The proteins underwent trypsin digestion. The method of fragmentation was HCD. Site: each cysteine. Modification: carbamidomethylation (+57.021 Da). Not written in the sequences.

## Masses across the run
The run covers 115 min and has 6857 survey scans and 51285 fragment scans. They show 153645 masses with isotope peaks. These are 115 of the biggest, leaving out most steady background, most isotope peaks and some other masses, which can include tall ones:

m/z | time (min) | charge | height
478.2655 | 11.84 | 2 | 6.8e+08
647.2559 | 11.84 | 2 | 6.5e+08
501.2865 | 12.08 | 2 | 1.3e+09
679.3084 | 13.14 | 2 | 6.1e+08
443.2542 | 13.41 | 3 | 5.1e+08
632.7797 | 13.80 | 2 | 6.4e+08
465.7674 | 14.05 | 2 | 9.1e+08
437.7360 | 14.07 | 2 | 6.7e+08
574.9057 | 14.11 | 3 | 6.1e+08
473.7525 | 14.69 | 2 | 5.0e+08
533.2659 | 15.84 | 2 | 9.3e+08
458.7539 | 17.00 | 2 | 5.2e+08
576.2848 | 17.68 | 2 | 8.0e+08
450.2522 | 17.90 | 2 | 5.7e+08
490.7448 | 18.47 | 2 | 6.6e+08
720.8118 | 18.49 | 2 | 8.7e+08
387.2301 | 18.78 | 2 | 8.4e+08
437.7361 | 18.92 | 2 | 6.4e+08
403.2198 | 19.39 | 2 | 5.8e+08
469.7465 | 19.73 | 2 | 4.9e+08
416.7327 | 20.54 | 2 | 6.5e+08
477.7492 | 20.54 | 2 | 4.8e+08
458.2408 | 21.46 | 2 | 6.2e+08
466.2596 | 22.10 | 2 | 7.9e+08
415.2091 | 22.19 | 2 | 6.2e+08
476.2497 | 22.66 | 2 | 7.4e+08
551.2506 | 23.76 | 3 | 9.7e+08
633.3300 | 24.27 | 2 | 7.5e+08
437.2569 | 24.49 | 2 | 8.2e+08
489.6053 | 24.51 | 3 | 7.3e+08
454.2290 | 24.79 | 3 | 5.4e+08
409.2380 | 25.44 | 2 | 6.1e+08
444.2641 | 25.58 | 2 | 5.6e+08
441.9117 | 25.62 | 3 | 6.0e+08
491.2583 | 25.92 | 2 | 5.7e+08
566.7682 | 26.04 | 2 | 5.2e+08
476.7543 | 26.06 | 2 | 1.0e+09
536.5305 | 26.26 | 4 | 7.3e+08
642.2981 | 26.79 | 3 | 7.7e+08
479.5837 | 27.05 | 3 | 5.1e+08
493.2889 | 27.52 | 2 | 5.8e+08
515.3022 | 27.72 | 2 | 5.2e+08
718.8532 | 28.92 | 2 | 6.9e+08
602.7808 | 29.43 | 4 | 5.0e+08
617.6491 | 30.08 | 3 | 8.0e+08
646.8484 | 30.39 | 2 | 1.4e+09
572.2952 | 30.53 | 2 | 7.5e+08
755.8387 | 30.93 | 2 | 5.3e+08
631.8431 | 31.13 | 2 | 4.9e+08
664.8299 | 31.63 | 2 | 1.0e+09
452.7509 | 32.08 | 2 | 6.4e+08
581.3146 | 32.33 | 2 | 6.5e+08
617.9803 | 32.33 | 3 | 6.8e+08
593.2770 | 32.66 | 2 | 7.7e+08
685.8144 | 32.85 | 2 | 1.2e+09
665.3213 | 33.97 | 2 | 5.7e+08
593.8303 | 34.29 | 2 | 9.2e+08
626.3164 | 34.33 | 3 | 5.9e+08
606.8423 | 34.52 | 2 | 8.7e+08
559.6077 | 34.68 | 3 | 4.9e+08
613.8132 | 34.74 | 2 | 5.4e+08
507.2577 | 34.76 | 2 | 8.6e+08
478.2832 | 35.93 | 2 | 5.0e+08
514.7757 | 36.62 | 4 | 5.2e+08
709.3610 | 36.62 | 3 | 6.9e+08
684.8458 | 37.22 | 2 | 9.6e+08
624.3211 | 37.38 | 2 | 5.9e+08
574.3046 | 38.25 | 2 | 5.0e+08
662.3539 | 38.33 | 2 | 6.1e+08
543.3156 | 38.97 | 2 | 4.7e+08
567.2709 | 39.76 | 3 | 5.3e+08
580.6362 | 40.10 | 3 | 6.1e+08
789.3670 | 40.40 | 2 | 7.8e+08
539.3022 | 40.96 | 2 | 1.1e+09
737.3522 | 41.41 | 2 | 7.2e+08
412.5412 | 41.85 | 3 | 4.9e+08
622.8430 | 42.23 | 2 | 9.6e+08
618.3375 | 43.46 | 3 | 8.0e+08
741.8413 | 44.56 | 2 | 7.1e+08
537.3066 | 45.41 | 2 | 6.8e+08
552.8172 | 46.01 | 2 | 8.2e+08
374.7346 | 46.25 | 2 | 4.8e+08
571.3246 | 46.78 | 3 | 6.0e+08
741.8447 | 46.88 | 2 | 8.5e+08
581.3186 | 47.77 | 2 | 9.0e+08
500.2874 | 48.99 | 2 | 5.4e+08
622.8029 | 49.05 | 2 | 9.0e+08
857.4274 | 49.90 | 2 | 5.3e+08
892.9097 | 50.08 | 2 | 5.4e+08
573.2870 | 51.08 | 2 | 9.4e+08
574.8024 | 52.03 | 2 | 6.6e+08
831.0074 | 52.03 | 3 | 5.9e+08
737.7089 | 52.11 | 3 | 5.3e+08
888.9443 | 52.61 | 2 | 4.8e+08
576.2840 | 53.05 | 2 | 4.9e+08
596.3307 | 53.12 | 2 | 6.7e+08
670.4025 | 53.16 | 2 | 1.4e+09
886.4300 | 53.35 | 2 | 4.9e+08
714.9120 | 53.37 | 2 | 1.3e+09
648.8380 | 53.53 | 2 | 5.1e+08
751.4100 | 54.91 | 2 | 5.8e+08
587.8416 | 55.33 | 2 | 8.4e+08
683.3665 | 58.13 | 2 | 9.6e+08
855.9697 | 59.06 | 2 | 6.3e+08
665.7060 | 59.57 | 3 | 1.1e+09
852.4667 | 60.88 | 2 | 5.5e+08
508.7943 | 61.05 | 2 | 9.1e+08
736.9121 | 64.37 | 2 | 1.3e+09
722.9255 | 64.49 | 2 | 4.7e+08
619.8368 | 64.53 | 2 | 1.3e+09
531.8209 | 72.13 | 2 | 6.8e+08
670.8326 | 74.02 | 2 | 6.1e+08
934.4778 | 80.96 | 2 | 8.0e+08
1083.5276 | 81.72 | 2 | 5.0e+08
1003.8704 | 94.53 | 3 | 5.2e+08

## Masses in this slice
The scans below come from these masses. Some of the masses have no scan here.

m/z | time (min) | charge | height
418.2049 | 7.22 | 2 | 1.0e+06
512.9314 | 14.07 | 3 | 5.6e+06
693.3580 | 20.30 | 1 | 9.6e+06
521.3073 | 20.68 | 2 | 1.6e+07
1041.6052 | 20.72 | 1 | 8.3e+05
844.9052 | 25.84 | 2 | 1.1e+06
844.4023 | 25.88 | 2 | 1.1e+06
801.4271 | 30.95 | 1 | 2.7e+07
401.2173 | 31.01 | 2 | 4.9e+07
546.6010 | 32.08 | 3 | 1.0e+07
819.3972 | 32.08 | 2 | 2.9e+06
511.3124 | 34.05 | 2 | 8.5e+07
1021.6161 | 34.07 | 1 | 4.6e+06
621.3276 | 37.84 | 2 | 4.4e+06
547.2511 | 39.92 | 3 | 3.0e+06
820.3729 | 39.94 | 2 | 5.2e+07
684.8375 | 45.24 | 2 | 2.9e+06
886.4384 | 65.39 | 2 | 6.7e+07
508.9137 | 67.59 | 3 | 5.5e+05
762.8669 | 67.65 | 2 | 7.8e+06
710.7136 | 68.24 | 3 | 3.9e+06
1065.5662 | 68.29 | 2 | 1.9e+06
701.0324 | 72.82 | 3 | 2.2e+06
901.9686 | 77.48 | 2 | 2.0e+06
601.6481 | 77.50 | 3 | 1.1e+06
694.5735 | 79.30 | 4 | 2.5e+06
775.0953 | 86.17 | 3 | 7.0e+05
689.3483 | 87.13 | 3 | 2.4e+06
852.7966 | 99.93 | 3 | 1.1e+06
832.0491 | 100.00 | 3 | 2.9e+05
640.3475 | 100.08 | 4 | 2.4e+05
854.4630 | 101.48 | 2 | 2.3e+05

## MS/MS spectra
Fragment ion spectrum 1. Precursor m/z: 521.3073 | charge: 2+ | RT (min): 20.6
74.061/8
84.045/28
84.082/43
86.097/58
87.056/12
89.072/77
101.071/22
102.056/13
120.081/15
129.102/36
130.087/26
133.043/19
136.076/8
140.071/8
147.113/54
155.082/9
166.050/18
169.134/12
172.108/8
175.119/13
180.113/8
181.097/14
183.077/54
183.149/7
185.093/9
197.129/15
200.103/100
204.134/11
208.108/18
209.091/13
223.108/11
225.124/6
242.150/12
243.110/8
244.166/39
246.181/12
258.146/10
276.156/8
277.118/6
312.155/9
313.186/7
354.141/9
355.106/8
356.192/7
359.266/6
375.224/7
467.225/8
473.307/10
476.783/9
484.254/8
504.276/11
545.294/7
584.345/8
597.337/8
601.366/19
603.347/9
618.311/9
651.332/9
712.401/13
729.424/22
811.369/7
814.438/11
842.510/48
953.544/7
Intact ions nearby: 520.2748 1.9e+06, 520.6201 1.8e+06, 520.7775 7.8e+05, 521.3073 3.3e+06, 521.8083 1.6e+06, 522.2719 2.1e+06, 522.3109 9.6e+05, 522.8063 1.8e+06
Identified fragments: b2 at 200.103 | imm L/I at 86.097 | b2-NH3 at 183.077 | y1 at 147.113 | y7 at 842.510 | imm K-NH3 at 84.082 | y1-H2O at 129.102 | imm Q-NH3 at 84.045 | y1-NH3 at 130.087 | y6 at 729.424 | imm Q at 101.071 | y5 at 601.366 | y6-NH3 at 712.401 | imm N at 87.056 | y2 at 246.181 | internal QL at 242.150 | y4 at 473.307 | internal LQQN at 484.254 | internal QN at 243.110 | a2 at 172.108 | y5-NH3 at 584.345 | y8-NH3 at 953.544 | b3 at 313.186 | internal QNL at 356.192 | y3 at 359.266
Interpretation: AQLQQNLVK
Confidence in the match: 0.99

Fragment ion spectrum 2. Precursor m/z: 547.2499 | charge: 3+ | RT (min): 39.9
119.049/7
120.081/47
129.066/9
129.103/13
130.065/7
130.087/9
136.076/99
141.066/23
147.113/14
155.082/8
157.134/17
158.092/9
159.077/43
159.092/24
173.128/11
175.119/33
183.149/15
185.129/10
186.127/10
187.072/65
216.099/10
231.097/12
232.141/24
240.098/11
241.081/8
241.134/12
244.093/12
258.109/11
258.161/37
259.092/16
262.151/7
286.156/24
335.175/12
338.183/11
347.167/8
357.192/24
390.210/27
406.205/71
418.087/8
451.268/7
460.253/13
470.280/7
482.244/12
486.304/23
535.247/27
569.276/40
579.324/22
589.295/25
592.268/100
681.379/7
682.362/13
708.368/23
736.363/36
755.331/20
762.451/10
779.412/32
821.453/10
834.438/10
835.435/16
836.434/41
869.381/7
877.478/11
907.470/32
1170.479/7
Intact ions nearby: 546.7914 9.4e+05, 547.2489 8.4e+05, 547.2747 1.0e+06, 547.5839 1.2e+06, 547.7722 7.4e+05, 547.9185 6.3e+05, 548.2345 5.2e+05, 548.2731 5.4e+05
Identified fragments: y6 at 592.268 | imm Y at 136.076 | y4 at 406.205 | a2 at 258.161 | y1 at 175.119 | y5 at 535.247 | imm W at 159.092 | b2 at 286.156 | b3 at 357.192 | y7 at 755.331 | internal GEG at 244.093 | y1-NH3 at 158.092 | y8 at 869.381 | b4 at 470.280 | y2 at 262.151
Interpretation: WVAIGDENYGEGSSR
Confidence in the match: 0.99

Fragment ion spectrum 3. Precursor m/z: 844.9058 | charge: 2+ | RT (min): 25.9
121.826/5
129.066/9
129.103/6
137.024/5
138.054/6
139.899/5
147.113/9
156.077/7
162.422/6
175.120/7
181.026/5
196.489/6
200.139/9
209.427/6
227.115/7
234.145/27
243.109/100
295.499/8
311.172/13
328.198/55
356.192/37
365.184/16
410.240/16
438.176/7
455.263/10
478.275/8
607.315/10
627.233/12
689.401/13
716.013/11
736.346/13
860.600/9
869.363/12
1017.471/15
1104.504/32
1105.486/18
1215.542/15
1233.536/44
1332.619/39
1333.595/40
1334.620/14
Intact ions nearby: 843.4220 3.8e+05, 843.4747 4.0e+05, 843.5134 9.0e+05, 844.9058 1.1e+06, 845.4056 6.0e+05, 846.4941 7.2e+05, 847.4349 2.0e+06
Identified fragments: b3 at 243.109 | a4 at 328.198 | y11 at 1233.536 | y12 at 1332.619 | b4 at 356.192 | y10 at 1104.504 | y2 at 234.145 | y3 at 365.184 | y9 at 1017.471 | y11-H2O at 1215.542 | y6 at 736.346 | b5 at 455.263 | y5 at 607.315 | b2 at 129.066 | y1 at 147.113 | y4 at 478.275 | y1-H2O at 129.103
Interpretation: AGNIVESGSHEELMSK as its M+1 isotope
Confidence in the match: 0.99

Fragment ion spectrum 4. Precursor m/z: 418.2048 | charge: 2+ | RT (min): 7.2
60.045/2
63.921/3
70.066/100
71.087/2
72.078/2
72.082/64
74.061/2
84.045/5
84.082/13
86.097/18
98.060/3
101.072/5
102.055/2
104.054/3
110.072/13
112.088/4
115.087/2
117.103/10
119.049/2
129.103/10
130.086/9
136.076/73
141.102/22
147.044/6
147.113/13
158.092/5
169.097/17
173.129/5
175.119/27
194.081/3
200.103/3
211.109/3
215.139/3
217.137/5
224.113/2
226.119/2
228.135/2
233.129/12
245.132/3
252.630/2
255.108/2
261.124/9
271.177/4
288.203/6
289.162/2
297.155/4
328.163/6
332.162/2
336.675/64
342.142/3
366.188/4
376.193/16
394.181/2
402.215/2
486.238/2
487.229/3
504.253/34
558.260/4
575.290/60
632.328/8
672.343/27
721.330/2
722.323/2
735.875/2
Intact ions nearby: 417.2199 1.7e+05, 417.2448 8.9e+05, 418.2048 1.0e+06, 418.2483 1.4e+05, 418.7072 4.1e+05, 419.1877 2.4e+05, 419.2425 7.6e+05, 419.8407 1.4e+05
Identified fragments: imm P at 70.066 | imm Y at 136.076 | y6²⁺ at 336.675 | y5 at 575.290 | y4 at 504.253 | y6 at 672.343 | y1 at 175.119 | internal PA-CO at 141.102 | internal PA at 169.097 | y3 at 376.193 | a2 at 233.129 | b2 at 261.124 | y6-NH3²⁺ at 328.163 | imm Q at 101.072 | y1-NH3 at 158.092 | imm Q-NH3 at 84.045 | internal PAQ at 297.155 | imm R-NH3 at 112.088 | y5-NH3 at 558.260 | internal AQ at 200.103 | y4-NH3 at 487.229 | y4²⁺ at 252.630 | y2 at 289.162 | y4-H2O at 486.238 | b3 at 332.162 | imm S at 60.045
Interpretation: YPAQSNR
Confidence in the match: 0.90

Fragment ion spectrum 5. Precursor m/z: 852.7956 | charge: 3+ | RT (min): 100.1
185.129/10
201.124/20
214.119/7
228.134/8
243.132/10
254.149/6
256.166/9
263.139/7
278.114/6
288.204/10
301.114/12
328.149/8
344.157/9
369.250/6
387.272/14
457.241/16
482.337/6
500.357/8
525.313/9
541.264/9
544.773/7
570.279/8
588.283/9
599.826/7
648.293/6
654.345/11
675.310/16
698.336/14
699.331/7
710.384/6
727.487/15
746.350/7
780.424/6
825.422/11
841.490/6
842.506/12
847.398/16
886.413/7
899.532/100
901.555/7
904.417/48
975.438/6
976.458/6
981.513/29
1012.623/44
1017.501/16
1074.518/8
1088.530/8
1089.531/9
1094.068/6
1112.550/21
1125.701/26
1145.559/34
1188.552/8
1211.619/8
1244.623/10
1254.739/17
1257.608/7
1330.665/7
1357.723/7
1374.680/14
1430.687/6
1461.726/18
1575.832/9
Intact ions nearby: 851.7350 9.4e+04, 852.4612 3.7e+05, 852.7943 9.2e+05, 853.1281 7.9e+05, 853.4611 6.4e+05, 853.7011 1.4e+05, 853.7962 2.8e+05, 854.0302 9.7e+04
Identified fragments: y9 at 981.513 | y10 at 1112.550 | b2 at 201.124 | y13 at 1461.726 | y12 at 1374.680 | y7 at 825.422 | y4 at 525.313 | b15 at 1575.832 | y11 at 1211.619 | b8-H2O at 780.424 | y6 at 710.384
Interpretation: TVGNEIALALLSYVMGVDNAHQLK
Confidence in the match: 0.90
Likely interfering peptide: VNPTELEQYNIEILGDNLIVIR [z=3] - b2 at 214.119 | y2 at 288.204 | y3 at 387.272 | y4 at 500.357 | b5 at 541.264 | b6 at 654.345 | y7 at 842.506 | y8 at 899.532 | y10 at 1125.701 | b10 at 1188.552 | y11 at 1254.739 | b12 at 1430.687

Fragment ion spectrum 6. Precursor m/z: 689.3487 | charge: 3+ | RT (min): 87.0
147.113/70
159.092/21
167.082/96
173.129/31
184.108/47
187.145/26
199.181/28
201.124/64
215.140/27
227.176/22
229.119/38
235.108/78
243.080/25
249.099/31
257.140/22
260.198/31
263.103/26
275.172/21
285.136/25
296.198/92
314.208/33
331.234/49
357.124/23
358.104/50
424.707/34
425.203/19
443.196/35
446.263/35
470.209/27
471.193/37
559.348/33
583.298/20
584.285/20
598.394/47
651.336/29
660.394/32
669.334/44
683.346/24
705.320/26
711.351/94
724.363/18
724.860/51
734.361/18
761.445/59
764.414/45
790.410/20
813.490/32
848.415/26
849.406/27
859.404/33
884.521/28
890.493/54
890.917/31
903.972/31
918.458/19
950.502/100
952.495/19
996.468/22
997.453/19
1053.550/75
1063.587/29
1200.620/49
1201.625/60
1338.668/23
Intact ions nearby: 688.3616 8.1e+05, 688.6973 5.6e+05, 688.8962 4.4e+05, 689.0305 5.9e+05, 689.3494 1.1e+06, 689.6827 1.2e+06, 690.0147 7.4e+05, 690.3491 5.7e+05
Identified fragments: b6-H2O at 711.351 | y9 at 1053.550 | y1 at 147.113 | internal DL-CO at 201.124 | y10+i at 1201.625 | y7 at 761.445 | y8 at 890.493 | y12-NH3²⁺ at 724.860 | b3-NH3 at 358.104 | y3 at 331.234 | y10 at 1200.620 | internal DL at 229.119 | b4-NH3 at 471.193 | y4 at 446.263 | b7-H2O²⁺ at 424.707 | b14-H2O²⁺ at 859.404 | y3-NH3 at 314.208 | y5 at 559.348 | y6 at 660.394 | y2 at 260.198 | y15²⁺ at 903.972 | internal LL-CO at 199.181 | b7-NH3 at 849.406 | b4-H2O at 470.209 | internal TL at 215.140 | b7-H2O at 848.415 | internal TL-CO at 187.145 | internal HF at 285.136 | b2-NH3 at 243.080 | precursor-H2O³⁺ at 683.346 | b3-H2O at 357.124 | internal HF-CO at 257.140 | internal LL at 227.176 | b8-NH3 at 996.468 | b5-H2O at 583.298 | b7-NH3²⁺ at 425.203 | y12-H2O²⁺ at 724.363
Interpretation: QMDLLQHFYETTLDALK
Confidence in the match: 0.99
Likely interfering peptide: DFGGLMLLATCAGSAPLLQK [z=3] - b2 at 263.103 | y2 at 275.172 | y5 at 598.394 | b7 at 734.361 | y8 at 813.490 | y9 at 884.521

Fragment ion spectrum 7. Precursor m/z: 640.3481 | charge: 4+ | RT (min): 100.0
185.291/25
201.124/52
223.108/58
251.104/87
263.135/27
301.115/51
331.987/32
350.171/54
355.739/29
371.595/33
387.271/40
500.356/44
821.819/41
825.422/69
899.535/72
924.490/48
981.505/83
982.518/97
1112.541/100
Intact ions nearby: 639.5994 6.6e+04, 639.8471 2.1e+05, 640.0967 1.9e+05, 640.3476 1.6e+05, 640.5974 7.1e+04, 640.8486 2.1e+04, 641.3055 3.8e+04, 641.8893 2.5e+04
Identified fragments: y10 at 1112.541 | y9 at 981.505 | y7 at 825.422 | internal SYV at 350.171 | b2 at 201.124 | internal GNE at 301.115 | y8 at 924.490
Interpretation: TVGNEIALALLSYVMGVDNAHQLK as its M+2 isotope
Confidence in the match: 0.60

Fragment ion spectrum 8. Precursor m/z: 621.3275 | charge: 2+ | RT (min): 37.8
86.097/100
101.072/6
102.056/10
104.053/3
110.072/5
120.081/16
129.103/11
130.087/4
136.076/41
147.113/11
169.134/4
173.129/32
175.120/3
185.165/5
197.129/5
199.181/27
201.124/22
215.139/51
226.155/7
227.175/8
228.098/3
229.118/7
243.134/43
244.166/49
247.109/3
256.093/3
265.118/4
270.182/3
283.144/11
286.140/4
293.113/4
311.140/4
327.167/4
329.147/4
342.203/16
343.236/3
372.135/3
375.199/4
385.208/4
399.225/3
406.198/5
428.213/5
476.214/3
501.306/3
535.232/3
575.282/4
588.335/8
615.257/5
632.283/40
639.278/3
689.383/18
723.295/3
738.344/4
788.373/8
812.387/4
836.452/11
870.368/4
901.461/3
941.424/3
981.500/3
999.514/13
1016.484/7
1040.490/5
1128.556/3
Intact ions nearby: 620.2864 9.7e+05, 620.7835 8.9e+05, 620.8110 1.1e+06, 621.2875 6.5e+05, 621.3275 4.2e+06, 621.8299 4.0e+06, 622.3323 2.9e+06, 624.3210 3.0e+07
Identified fragments: imm L/I at 86.097 | a2 at 215.139 | y2 at 244.166 | b2 at 243.134 | imm Y at 136.076 | internal TV-CO at 173.129 | internal TV at 201.124 | y7 at 689.383 | imm F at 120.081 | y9 at 999.514 | y1-H2O at 129.103 | internal YF-CO at 283.144 | y8 at 836.452 | y1 at 147.113 | imm E at 102.056 | y6 at 588.335 | y2-H2O at 226.155 | internal VP at 197.129 | b3 at 406.198 | internal YF at 311.140 | internal EY-CO at 265.118 | y1-NH3 at 130.087 | internal EY at 293.113 | internal VP-CO at 169.134 | y5 at 501.306 | y3 at 343.236 | y10 at 1128.556 | y9-H2O at 981.500
Interpretation: LEYFTSGTVPK
Confidence in the match: 0.99
Likely interfering peptide: LIDIGVPCNNK [z=2] - b2 at 227.175 | b3 at 342.203 | y3 at 375.199 | y4 at 535.232 | y5 at 632.283 | y7 at 788.373 | y8 at 901.461 | y9 at 1016.484

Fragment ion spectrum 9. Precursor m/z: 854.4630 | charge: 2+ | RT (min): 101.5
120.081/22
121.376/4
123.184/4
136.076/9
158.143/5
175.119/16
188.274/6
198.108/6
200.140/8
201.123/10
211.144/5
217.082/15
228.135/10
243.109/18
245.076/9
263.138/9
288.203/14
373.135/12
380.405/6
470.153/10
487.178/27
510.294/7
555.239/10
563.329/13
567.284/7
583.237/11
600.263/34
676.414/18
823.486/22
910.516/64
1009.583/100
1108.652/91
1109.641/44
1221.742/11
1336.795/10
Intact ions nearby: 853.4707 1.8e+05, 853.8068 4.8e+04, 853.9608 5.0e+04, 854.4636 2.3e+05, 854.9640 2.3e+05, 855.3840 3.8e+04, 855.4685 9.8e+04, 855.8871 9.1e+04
Identified fragments: y8 at 1009.583 | y9 at 1108.652 | y7 at 910.516 | b5 at 600.263 | b4 at 487.178 | y6 at 823.486 | imm F at 120.081 | internal QN at 243.109 | y5 at 676.414 | y1 at 175.119 | a2 at 217.082 | y2 at 288.203 | y4 at 563.329 | b3 at 373.135 | y10 at 1221.742 | b5-NH3 at 583.237 | internal NL at 228.135 | b4-NH3 at 470.153 | b2 at 245.076 | internal NL-CO at 200.140
Interpretation: DEQNLVVSFLQFIR
Confidence in the match: 0.99

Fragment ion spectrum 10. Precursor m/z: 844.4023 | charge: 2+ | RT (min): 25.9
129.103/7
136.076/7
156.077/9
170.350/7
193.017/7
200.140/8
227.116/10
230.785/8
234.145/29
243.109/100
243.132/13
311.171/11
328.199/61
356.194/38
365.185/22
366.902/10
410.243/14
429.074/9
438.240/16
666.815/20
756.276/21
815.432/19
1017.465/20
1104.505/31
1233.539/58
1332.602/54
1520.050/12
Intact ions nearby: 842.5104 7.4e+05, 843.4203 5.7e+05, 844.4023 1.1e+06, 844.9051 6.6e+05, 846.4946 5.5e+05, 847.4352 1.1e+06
Identified fragments: b3 at 243.109 | a4 at 328.199 | y11 at 1233.539 | y12 at 1332.602 | b4 at 356.194 | y10 at 1104.505 | y2 at 234.145 | y3 at 365.185 | y9 at 1017.465 | y12²⁺ at 666.815 | b5-NH3 at 438.240 | internal EL at 243.132 | y1-H2O at 129.103
Interpretation: AGNIVESGSHEELMSK
Confidence in the match: 0.90

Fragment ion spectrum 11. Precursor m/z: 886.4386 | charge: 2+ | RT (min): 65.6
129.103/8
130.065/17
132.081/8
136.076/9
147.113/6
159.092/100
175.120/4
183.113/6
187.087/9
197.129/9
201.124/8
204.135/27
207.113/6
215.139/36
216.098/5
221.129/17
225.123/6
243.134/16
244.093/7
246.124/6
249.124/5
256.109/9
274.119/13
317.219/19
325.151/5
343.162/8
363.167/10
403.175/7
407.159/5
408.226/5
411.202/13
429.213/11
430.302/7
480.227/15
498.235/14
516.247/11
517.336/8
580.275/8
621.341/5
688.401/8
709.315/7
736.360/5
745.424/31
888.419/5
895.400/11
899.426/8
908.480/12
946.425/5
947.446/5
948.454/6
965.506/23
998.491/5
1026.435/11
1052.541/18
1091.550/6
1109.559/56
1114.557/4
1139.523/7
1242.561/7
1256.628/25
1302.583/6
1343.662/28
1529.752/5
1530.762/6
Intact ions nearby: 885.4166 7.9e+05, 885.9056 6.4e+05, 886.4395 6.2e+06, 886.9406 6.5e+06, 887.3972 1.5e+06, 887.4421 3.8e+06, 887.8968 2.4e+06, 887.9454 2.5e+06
Identified fragments: imm W at 159.092 | y12 at 1109.559 | a2 at 215.139 | y8 at 745.424 | y14 at 1343.662 | y2 at 204.135 | y13 at 1256.628 | y10 at 965.506 | y3 at 317.219 | y11 at 1052.541 | b2 at 243.134 | b4-H2O at 498.235 | b3-H2O at 411.202 | internal WS at 274.119 | y9 at 908.480 | b3 at 429.213 | b4 at 516.247 | imm Y at 136.076 | internal WS-H2O at 256.109 | y7 at 688.401 | internal SL at 201.124 | y5 at 517.336 | y1-H2O at 129.103 | y4 at 430.302 | y1 at 147.113 | internal WS-CO at 246.124 | b2-H2O at 225.123 | y12-H2O at 1091.550 | internal SL-H2O at 183.113 | y15+i at 1530.762 | y15 at 1529.752
Interpretation: EIWSFGSGYGGNSLLGK
Confidence in the match: 0.50
Alternatives: EIWSFGSGYGGNSILGK, probability 0.50
These differ only by I and L, which have the same mass.
Likely interfering peptide: EVNEYLMWEGDFGGK [z=2] - b3 at 343.162 | y4 at 408.226 | y6 at 580.275 | y7 at 709.315 | y8 at 895.400 | y9 at 1026.435 | y10 at 1139.523 | y11 at 1302.583

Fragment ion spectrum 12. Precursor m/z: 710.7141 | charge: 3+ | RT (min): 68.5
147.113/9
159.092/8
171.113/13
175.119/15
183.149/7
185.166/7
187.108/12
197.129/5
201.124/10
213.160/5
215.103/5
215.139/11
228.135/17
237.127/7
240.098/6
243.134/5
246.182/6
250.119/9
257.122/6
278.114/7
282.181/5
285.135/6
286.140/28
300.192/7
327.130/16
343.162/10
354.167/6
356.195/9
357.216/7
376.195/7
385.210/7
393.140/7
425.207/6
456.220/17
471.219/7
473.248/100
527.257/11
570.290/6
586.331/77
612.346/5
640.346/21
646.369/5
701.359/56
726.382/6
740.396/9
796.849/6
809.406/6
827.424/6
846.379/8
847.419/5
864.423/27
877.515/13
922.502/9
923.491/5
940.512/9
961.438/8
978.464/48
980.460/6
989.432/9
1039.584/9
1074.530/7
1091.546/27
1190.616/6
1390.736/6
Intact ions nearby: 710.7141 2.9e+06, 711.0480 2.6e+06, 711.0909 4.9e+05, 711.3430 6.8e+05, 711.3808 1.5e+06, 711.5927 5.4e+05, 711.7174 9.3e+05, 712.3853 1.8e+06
Identified fragments: y4 at 473.248 | y5 at 586.331 | y6 at 701.359 | y8 at 978.464 | b3 at 286.140 | y7 at 864.423 | y9 at 1091.546 | y4-NH3 at 456.220 | internal VQ at 228.135 | y1 at 175.119 | b2 at 171.113 | internal VS at 187.108 | internal SL at 201.124 | internal DVQ at 343.162 | internal NY-CO at 250.119 | b9-H2O at 922.502 | internal VQQ at 356.195 | b9 at 940.512 | b10 at 1039.584 | b7 at 740.396 | y8-NH3 at 961.438 | internal VSL at 300.192 | a4 at 357.216 | y9-NH3 at 1074.530 | internal LV-CO at 185.166 | internal DVQQ at 471.219 | internal NYD at 393.140 | internal NY at 278.114 | y3 at 376.195 | b4 at 385.210 | y4²⁺ at 237.127 | y10 at 1190.616 | y12 at 1390.736 | b8 at 827.424 | internal LV at 213.160 | b9-NH3 at 923.491 | internal VSL-H2O at 282.181 | internal DV at 215.103
Interpretation: GIDVQQVSLVINYDLPSNR
Confidence in the match: 0.99

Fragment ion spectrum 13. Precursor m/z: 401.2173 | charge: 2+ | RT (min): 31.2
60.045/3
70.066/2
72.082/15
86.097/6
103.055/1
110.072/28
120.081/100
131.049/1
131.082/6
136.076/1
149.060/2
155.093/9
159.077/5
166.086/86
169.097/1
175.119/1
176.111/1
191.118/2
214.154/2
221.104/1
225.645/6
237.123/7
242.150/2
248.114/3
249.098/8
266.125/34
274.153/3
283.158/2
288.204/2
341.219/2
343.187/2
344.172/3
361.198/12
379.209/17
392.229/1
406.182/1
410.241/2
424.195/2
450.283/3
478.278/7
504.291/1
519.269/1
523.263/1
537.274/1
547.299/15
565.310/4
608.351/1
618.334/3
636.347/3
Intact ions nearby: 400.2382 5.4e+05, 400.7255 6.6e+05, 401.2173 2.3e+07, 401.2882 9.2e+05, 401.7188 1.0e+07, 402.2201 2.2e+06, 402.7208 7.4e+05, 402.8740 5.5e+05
Identified fragments: imm F at 120.081 | y1 at 166.086 | b2 at 266.125 | imm H at 110.072 | b3 at 379.209 | imm V at 72.082 | b5-H2O at 547.299 | b3-H2O at 361.198 | b2-NH3 at 249.098 | y2 at 237.123 | b4 at 478.278 | imm L/I at 86.097 | internal SA-CO at 131.082 | internal SA at 159.077 | b5 at 565.310 | imm S at 60.045 | b2-H2O at 248.114 | b6 at 636.347 | b5-H2O²⁺ at 274.153 | b6-H2O at 618.334 | a4 at 450.283 | internal QL at 242.150 | b5²⁺ at 283.158 | internal QL-CO at 214.154 | internal QLV at 341.219 | a6 at 608.351
Interpretation: HQLVSAF
Confidence in the match: 0.95

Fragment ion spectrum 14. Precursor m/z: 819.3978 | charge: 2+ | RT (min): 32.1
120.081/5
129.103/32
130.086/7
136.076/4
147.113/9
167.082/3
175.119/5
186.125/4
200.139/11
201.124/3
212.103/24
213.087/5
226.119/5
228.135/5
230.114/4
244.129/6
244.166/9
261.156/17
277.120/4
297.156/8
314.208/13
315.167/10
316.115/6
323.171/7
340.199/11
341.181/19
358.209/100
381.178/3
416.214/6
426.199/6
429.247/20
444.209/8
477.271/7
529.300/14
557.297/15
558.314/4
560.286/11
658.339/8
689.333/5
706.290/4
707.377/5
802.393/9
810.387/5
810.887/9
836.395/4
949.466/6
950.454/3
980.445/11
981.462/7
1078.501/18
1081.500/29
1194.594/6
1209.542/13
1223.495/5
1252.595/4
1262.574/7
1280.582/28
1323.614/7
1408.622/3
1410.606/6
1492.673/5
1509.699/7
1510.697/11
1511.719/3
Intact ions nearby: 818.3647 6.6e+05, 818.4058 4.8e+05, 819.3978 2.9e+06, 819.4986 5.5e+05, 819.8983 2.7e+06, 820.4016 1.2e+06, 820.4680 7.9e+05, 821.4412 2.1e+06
Identified fragments: y3 at 358.209 | y1-H2O at 129.103 | y10 at 1081.500 | b12 at 1280.582 | internal PN at 212.103 | y4 at 429.247 | y3-NH3 at 341.181 | b10 at 1078.501 | y2 at 261.156 | b5 at 557.297 | a5 at 529.300 | b11 at 1209.542 | y3-H2O at 340.199 | y14+i at 1510.697 | y5 at 560.286 | y9 at 980.445 | b3 at 315.167 | precursor-NH3²⁺ at 810.887 | y1 at 147.113 | b8 at 802.393 | b3-H2O at 297.156 | b4 at 444.209 | b6 at 658.339 | b12-H2O at 1262.574 | y14 at 1509.699 | y1-NH3 at 130.086 | y12 at 1323.614 | y2-NH3 at 244.129 | b4-H2O at 426.199 | a4 at 416.214 | y11 at 1194.594 | b9 at 949.466 | internal GEE at 316.115 | y6 at 689.333 | imm F at 120.081 | y14-NH3 at 1492.673 | precursor-H2O²⁺ at 810.387 | y7 at 836.395 | b2 at 186.125 | internal FE at 277.120 | a12 at 1252.595
Interpretation: KGEEITGSFEMAPNK
Confidence in the match: 0.99

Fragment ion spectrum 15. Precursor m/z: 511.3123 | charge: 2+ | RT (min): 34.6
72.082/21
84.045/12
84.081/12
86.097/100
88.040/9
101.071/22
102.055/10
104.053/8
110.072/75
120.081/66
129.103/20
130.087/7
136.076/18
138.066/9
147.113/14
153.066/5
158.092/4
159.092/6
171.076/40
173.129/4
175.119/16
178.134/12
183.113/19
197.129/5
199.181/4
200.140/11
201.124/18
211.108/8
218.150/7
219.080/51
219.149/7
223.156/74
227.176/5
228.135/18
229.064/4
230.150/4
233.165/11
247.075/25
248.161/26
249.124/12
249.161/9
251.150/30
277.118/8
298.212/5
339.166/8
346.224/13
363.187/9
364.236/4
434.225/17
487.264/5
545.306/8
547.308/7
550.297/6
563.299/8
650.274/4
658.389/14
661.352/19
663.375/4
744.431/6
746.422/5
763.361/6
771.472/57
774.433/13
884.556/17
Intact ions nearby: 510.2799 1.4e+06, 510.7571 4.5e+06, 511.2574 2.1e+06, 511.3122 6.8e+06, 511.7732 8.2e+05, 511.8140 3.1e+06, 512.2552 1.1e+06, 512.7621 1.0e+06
Identified fragments: imm L/I at 86.097 | imm H at 110.072 | a2 at 223.156 | y7 at 771.472 | b2 at 251.150 | y8 at 884.556 | y1 at 175.119 | y6 at 658.389 | b3-H2O at 346.224 | imm E-H2O at 84.045 | imm E at 102.055 | y5 at 545.306 | internal LLA at 298.212 | y1-NH3 at 158.092 | b3 at 364.236
Interpretation: HILLALGER
Confidence in the match: 0.99
Likely interfering peptide: DMINIADTK [z=2] - y1 at 147.113 | b2 at 247.075 | y2 at 248.161 | y3 at 363.187 | y4 at 434.225 | y5 at 547.308 | y6 at 661.352 | y7 at 774.433

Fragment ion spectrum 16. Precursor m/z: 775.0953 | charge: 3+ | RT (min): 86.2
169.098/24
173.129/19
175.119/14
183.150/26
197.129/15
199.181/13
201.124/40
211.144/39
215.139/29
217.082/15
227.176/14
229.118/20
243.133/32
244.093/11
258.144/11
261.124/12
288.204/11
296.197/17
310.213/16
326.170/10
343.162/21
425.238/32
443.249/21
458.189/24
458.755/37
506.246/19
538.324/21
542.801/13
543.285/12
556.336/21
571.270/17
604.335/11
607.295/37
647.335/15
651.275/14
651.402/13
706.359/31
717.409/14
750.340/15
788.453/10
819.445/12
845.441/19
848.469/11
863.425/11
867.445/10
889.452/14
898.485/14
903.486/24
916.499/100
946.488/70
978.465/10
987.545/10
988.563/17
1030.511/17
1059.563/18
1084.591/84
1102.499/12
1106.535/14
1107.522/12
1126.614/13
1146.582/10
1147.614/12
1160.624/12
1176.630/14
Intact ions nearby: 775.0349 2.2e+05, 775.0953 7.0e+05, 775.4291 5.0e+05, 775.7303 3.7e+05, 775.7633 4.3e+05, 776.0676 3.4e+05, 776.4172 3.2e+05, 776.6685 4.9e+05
Identified fragments: y8 at 916.499 | y10 at 1084.591 | internal IS at 201.124 | internal LP at 211.144 | y8²⁺ at 458.755 | y5 at 607.295 | b2 at 243.133 | b4-H2O at 425.238 | y6 at 706.359 | a2 at 215.139 | internal LP-CO at 183.150 | internal PA at 169.098 | internal NDLD at 458.189 | b5-H2O at 538.324 | b5 at 556.336 | b4 at 443.249 | internal IND at 343.162 | internal DL at 229.118 | internal IS-CO at 173.129 | y4 at 506.246 | internal PLV at 310.213 | internal LI at 227.176 | b8 at 898.485 | b6-H2O at 651.402 | internal LI-CO at 199.181 | y10²⁺ at 542.801 | b10 at 1126.614 | y7 at 819.445 | y2-H2O at 258.144 | internal DLP at 326.170 | y9 at 987.545
Interpretation: ELISLINDLDLPAPLVTTEEK
Confidence in the match: 0.99

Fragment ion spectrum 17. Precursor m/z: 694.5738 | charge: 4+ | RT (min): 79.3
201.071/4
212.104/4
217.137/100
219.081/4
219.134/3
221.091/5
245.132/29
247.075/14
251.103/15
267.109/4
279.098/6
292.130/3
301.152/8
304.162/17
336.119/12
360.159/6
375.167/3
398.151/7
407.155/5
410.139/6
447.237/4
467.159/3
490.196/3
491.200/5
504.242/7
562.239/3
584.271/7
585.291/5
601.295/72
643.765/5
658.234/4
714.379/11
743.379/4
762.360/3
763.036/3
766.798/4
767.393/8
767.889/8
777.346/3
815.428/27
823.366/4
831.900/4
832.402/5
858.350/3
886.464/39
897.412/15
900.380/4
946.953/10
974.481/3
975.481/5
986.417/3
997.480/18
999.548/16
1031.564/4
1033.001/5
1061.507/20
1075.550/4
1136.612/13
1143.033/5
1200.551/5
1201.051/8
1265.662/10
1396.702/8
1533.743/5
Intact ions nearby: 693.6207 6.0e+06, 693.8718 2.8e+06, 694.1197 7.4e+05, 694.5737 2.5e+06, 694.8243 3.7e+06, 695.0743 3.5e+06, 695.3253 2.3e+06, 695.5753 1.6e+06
Identified fragments: a2 at 217.137 | y5 at 601.295 | y8 at 886.464 | b2 at 245.132 | y7 at 815.428 | y19²⁺ at 1061.507 | y17²⁺ at 997.480 | y2 at 304.162 | y9 at 999.548 | internal DY-CO at 251.103 | y15²⁺ at 897.412 | internal MD at 247.075 | y10 at 1136.612 | internal DYG at 336.119 | y6 at 714.379 | y16²⁺ at 946.953 | y11 at 1265.662 | y5²⁺ at 301.152 | y21²⁺+i at 1201.051 | y12 at 1396.702 | y4 at 504.242 | internal MEH at 398.151 | y5-NH3 at 584.271 | internal LMD at 360.159 | internal DY at 279.098 | internal MDY at 410.139 | y20²⁺ at 1143.033 | internal YG at 221.091 | internal DYGA at 407.155 | y18²⁺ at 1033.001 | y21²⁺ at 1200.551 | y14²⁺+i at 832.402 | b4 at 491.200 | y13 at 1533.743 | y14²⁺ at 831.900 | internal MD-CO at 219.081 | internal EH at 267.109 | internal YGA at 292.130 | y20³⁺ at 762.360 | internal MDYG at 467.159
Interpretation: MLMDYGATVMEHMEHLATLPAEER
Confidence in the match: 0.99

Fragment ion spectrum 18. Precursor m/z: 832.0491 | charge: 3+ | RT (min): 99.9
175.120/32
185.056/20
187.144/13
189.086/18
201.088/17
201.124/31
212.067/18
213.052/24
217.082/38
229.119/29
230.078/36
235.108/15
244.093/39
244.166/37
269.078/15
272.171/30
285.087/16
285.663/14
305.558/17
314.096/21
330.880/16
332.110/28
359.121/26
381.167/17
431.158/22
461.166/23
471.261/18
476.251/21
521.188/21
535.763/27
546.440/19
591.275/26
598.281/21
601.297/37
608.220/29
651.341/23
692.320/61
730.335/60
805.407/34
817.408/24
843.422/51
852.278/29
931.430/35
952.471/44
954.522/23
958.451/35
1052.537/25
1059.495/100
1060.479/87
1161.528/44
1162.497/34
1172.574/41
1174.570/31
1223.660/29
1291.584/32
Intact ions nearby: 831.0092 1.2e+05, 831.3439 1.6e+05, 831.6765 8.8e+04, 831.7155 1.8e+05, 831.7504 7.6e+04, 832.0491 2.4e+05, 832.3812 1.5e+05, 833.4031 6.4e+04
Identified fragments: y9 at 1059.495 | y6 at 730.335 | y7 at 843.422 | y10 at 1172.574 | b2 at 217.082 | y5 at 601.297 | y2 at 244.166 | y8 at 958.451 | b7 at 852.278 | b5 at 608.220 | b3 at 332.110 | b4-H2O at 461.166 | internal EDFE at 521.188 | b3-H2O at 314.096 | a2 at 189.086
Interpretation: SEDFEEDIDQIITDLEENNPK as its M+1 isotope
Confidence in the match: 0.99

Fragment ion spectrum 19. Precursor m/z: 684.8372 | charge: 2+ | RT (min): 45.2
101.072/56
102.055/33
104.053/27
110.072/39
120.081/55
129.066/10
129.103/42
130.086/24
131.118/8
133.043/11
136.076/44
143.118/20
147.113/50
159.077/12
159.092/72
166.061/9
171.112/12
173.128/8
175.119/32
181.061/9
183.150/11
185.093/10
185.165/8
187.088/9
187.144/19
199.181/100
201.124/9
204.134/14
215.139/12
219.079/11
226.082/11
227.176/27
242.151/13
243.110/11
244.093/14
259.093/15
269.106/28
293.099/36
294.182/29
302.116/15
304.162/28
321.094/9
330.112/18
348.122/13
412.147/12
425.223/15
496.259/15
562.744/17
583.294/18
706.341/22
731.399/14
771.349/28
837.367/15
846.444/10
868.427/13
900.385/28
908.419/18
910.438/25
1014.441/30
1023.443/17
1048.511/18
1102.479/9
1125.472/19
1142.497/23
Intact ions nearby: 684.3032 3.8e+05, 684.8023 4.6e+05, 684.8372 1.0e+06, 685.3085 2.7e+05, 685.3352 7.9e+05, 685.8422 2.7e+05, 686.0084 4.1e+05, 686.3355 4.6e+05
Identified fragments: a2 at 199.181 | imm Q at 101.072 | imm F at 120.081 | y1 at 147.113 | y1-H2O at 129.103 | imm E at 102.055 | y9 at 1014.441 | y2 at 294.182 | y7 at 771.349 | b2 at 227.176 | imm M at 104.053 | y1-NH3 at 130.086 | y10 at 1142.497 | y10-NH3 at 1125.472 | y5 at 583.294 | y10-H2O²⁺ at 562.744 | y4 at 496.259 | y3 at 425.223
Interpretation: IIQNEGMSAMFK
Confidence in the match: 0.99

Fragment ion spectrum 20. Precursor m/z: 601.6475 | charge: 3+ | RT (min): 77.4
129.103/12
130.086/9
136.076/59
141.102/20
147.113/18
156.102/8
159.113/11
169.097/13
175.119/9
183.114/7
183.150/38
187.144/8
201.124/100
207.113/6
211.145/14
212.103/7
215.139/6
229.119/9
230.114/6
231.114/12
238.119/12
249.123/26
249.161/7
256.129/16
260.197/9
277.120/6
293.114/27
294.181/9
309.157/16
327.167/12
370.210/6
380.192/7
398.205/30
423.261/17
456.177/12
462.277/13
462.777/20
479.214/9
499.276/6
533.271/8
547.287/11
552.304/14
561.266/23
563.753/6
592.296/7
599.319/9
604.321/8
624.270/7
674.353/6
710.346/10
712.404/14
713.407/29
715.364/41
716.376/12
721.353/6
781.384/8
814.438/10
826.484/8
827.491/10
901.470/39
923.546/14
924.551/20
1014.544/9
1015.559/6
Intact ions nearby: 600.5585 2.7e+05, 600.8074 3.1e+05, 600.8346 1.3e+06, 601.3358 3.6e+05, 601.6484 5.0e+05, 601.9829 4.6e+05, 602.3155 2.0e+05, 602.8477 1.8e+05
Identified fragments: a2 at 201.124 | imm Y at 136.076 | y5 at 715.364 | y7 at 901.470 | internal PASAA at 398.205 | internal PASAAY at 561.266 | y1 at 147.113 | y3 at 423.261 | internal PAS at 256.129 | y4 at 552.304 | internal PAS-H2O at 238.119 | internal PASA at 327.167 | y1-H2O at 129.103 | internal YEY at 456.177 | y6 at 814.438 | y1-NH3 at 130.086 | y8 at 1014.544 | y2 at 260.197 | internal SVYE at 479.214 | b2 at 229.119 | internal ASA-H2O at 212.103 | internal ASA at 230.114
Interpretation: DIPASAAYLSVYEYLK
Confidence in the match: 0.99

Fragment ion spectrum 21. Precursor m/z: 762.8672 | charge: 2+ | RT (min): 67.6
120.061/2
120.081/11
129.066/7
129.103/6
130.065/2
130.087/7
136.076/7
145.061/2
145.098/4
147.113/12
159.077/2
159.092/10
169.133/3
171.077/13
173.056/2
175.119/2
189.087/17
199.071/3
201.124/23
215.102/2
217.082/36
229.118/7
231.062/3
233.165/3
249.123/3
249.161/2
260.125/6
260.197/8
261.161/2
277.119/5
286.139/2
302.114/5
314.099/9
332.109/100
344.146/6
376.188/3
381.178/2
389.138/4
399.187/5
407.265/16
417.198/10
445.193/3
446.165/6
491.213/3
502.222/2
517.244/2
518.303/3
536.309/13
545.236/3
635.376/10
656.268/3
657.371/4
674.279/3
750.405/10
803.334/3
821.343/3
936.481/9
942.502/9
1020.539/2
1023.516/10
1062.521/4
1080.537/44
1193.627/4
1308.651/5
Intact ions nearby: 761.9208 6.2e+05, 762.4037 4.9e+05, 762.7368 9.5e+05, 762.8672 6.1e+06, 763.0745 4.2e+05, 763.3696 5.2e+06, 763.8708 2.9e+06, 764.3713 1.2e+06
Identified fragments: b3 at 332.109 | y9 at 1080.537 | b2 at 217.082 | internal DI-CO at 201.124 | a2 at 189.087 | y3 at 407.265 | y4 at 536.309 | y1 at 147.113 | imm F at 120.081 | y5 at 635.376 | a4 at 417.198 | y8 at 1023.516 | y6 at 750.405 | imm W at 159.092 | b3-H2O at 314.099 | y7 at 936.481 | y2 at 260.197 | internal DI at 229.118 | y1-NH3 at 130.087 | y1-H2O at 129.103 | internal DDI at 344.146 | internal GSWD at 446.165 | internal WD at 302.114 | internal EF at 277.119 | y11 at 1308.651 | y10 at 1193.627 | y9-H2O at 1062.521 | internal FL-CO at 233.165 | y4-H2O at 518.303 | internal DVEF at 491.213 | internal VEF at 376.188 | b2-H2O at 199.071 | internal EF-CO at 249.123 | internal DD at 231.062 | b4 at 445.193 | internal DV at 215.102 | internal DIG at 286.139 | internal GS at 145.061 | internal FL at 261.161
Interpretation: TDDIGSWDVEFLK
Confidence in the match: 0.99

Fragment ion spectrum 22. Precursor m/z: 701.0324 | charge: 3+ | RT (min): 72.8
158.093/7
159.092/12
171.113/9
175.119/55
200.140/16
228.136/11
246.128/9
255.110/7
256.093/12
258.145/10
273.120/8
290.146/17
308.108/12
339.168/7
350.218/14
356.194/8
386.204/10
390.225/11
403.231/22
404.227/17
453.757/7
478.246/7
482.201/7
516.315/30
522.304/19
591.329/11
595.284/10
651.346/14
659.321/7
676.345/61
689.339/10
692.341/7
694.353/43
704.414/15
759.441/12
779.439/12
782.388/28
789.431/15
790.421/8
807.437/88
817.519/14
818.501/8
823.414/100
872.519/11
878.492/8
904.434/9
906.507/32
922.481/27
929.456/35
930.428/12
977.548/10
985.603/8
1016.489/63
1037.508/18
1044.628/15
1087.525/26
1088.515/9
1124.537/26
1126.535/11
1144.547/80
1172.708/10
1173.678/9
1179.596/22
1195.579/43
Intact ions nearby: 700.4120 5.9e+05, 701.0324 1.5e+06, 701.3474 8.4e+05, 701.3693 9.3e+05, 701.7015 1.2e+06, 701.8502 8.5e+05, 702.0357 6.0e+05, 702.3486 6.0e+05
Identified fragments: y6 at 823.414 | b7 at 807.437 | y5 at 676.345 | y1 at 175.119 | y10 at 1195.579 | b6 at 694.353 | b8 at 906.507 | y4 at 516.315 | y7 at 922.481 | y9 at 1124.537 | b11 at 1179.596 | y3 at 403.231 | y8 at 1037.508 | y2 at 290.146 | b7²⁺ at 404.227 | internal NL-CO at 200.140 | b7-H2O at 789.431 | b3 at 350.218 | a7 at 779.439 | internal FC at 308.108 | internal NL at 228.136 | internal VAS at 258.145 | y3-NH3 at 386.204 | b9 at 977.548 | internal VA at 171.113 | y2-NH3 at 273.120 | b6-NH3²⁺ at 339.168 | b8²⁺ at 453.757 | y1-NH3 at 158.093 | internal HTEN at 482.201 | y5-NH3 at 659.321
Interpretation: VLHTENLVASDVFCILDR
Confidence in the match: 0.99

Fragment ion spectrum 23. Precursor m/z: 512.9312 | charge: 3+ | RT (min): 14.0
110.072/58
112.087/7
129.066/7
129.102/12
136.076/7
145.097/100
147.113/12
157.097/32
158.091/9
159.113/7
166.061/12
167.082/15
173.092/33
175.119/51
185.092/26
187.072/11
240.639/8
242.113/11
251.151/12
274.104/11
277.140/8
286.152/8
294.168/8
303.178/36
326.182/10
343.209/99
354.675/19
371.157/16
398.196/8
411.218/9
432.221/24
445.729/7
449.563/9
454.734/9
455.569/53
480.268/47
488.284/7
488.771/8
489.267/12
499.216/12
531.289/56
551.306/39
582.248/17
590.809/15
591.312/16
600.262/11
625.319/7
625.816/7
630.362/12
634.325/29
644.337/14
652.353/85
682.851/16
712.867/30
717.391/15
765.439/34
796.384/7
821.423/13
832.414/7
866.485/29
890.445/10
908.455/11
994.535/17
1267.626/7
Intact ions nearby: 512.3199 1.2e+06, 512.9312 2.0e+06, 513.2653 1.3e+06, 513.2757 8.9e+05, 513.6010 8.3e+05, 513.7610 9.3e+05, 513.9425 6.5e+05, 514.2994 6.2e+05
Identified fragments: a2 at 145.097 | y3 at 343.209 | y6 at 652.353 | imm H at 110.072 | y13³⁺ at 455.569 | y1 at 175.119 | y4 at 480.268 | y5 at 551.306 | y7 at 765.439 | b2 at 173.092 | internal PS-CO at 157.097 | y8 at 866.485 | y12²⁺ at 634.325 | internal PS at 185.092 | y9 at 994.535 | y13²⁺ at 682.851 | internal PSGE at 371.157 | y11²⁺+i at 591.312 | internal PS-H2O at 167.082 | y11²⁺ at 590.809 | internal PSGEQ at 499.216 | y9-NH3²⁺ at 489.267 | internal SGE at 274.104 | internal GE at 187.072 | internal PSG at 242.113 | internal PSGEQT at 600.262 | y3-NH3 at 326.182 | y1-NH3 at 158.091 | y4²⁺ at 240.639 | y9-H2O²⁺ at 488.771 | y12-NH3²⁺ at 625.816 | imm R-NH3 at 112.087 | y12-H2O²⁺ at 625.319
Interpretation: TAPSGEQTLTAHPAR
Confidence in the match: 0.99
Likely interfering peptide: IHRPTTDSVVEQR [z=3] - b2 at 251.151 | y2 at 303.178 | y3 at 432.221 | y4 at 531.289 | y5 at 630.362 | y6 at 717.391 | b7 at 821.423 | y7 at 832.414 | b8 at 908.455

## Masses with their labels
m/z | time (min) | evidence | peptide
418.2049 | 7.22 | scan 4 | YPAQSNR
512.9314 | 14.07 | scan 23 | TAPSGEQTLTAHPAR
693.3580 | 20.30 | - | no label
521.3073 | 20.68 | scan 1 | AQLQQNLVK
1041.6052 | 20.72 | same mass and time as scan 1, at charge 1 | AQLQQNLVK
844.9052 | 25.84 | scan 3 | AGNIVESGSHEELMSK as its M+1 isotope
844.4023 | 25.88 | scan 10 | AGNIVESGSHEELMSK
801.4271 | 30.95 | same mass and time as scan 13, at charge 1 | HQLVSAF
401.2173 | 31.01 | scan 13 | HQLVSAF
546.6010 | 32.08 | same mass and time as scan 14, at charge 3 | KGEEITGSFEMAPNK
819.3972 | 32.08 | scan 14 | KGEEITGSFEMAPNK
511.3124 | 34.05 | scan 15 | HILLALGER
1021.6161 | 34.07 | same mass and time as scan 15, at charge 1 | HILLALGER
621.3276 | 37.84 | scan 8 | LEYFTSGTVPK
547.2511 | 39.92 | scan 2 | WVAIGDENYGEGSSR
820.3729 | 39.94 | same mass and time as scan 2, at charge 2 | WVAIGDENYGEGSSR
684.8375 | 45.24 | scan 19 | IIQNEGMSAMFK
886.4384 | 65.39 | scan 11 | EIWSFGSGYGGNSLLGK (I or L uncertain)
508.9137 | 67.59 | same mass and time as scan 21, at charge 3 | TDDIGSWDVEFLK
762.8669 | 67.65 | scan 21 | TDDIGSWDVEFLK
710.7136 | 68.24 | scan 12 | GIDVQQVSLVINYDLPSNR
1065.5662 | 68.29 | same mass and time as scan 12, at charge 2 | GIDVQQVSLVINYDLPSNR
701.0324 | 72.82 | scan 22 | VLHTENLVASDVFCILDR
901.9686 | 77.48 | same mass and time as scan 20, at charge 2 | DIPASAAYLSVYEYLK
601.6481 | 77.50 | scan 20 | DIPASAAYLSVYEYLK
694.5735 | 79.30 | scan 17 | MLMDYGATVMEHMEHLATLPAEER
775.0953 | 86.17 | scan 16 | ELISLINDLDLPAPLVTTEEK
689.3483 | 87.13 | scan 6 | QMDLLQHFYETTLDALK
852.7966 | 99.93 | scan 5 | TVGNEIALALLSYVMGVDNAHQLK
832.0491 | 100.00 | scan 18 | SEDFEEDIDQIITDLEENNPK as its M+1 isotope
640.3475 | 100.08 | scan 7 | TVGNEIALALLSYVMGVDNAHQLK as its M+2 isotope (uncertain)
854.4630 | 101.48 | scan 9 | DEQNLVVSFLQFIR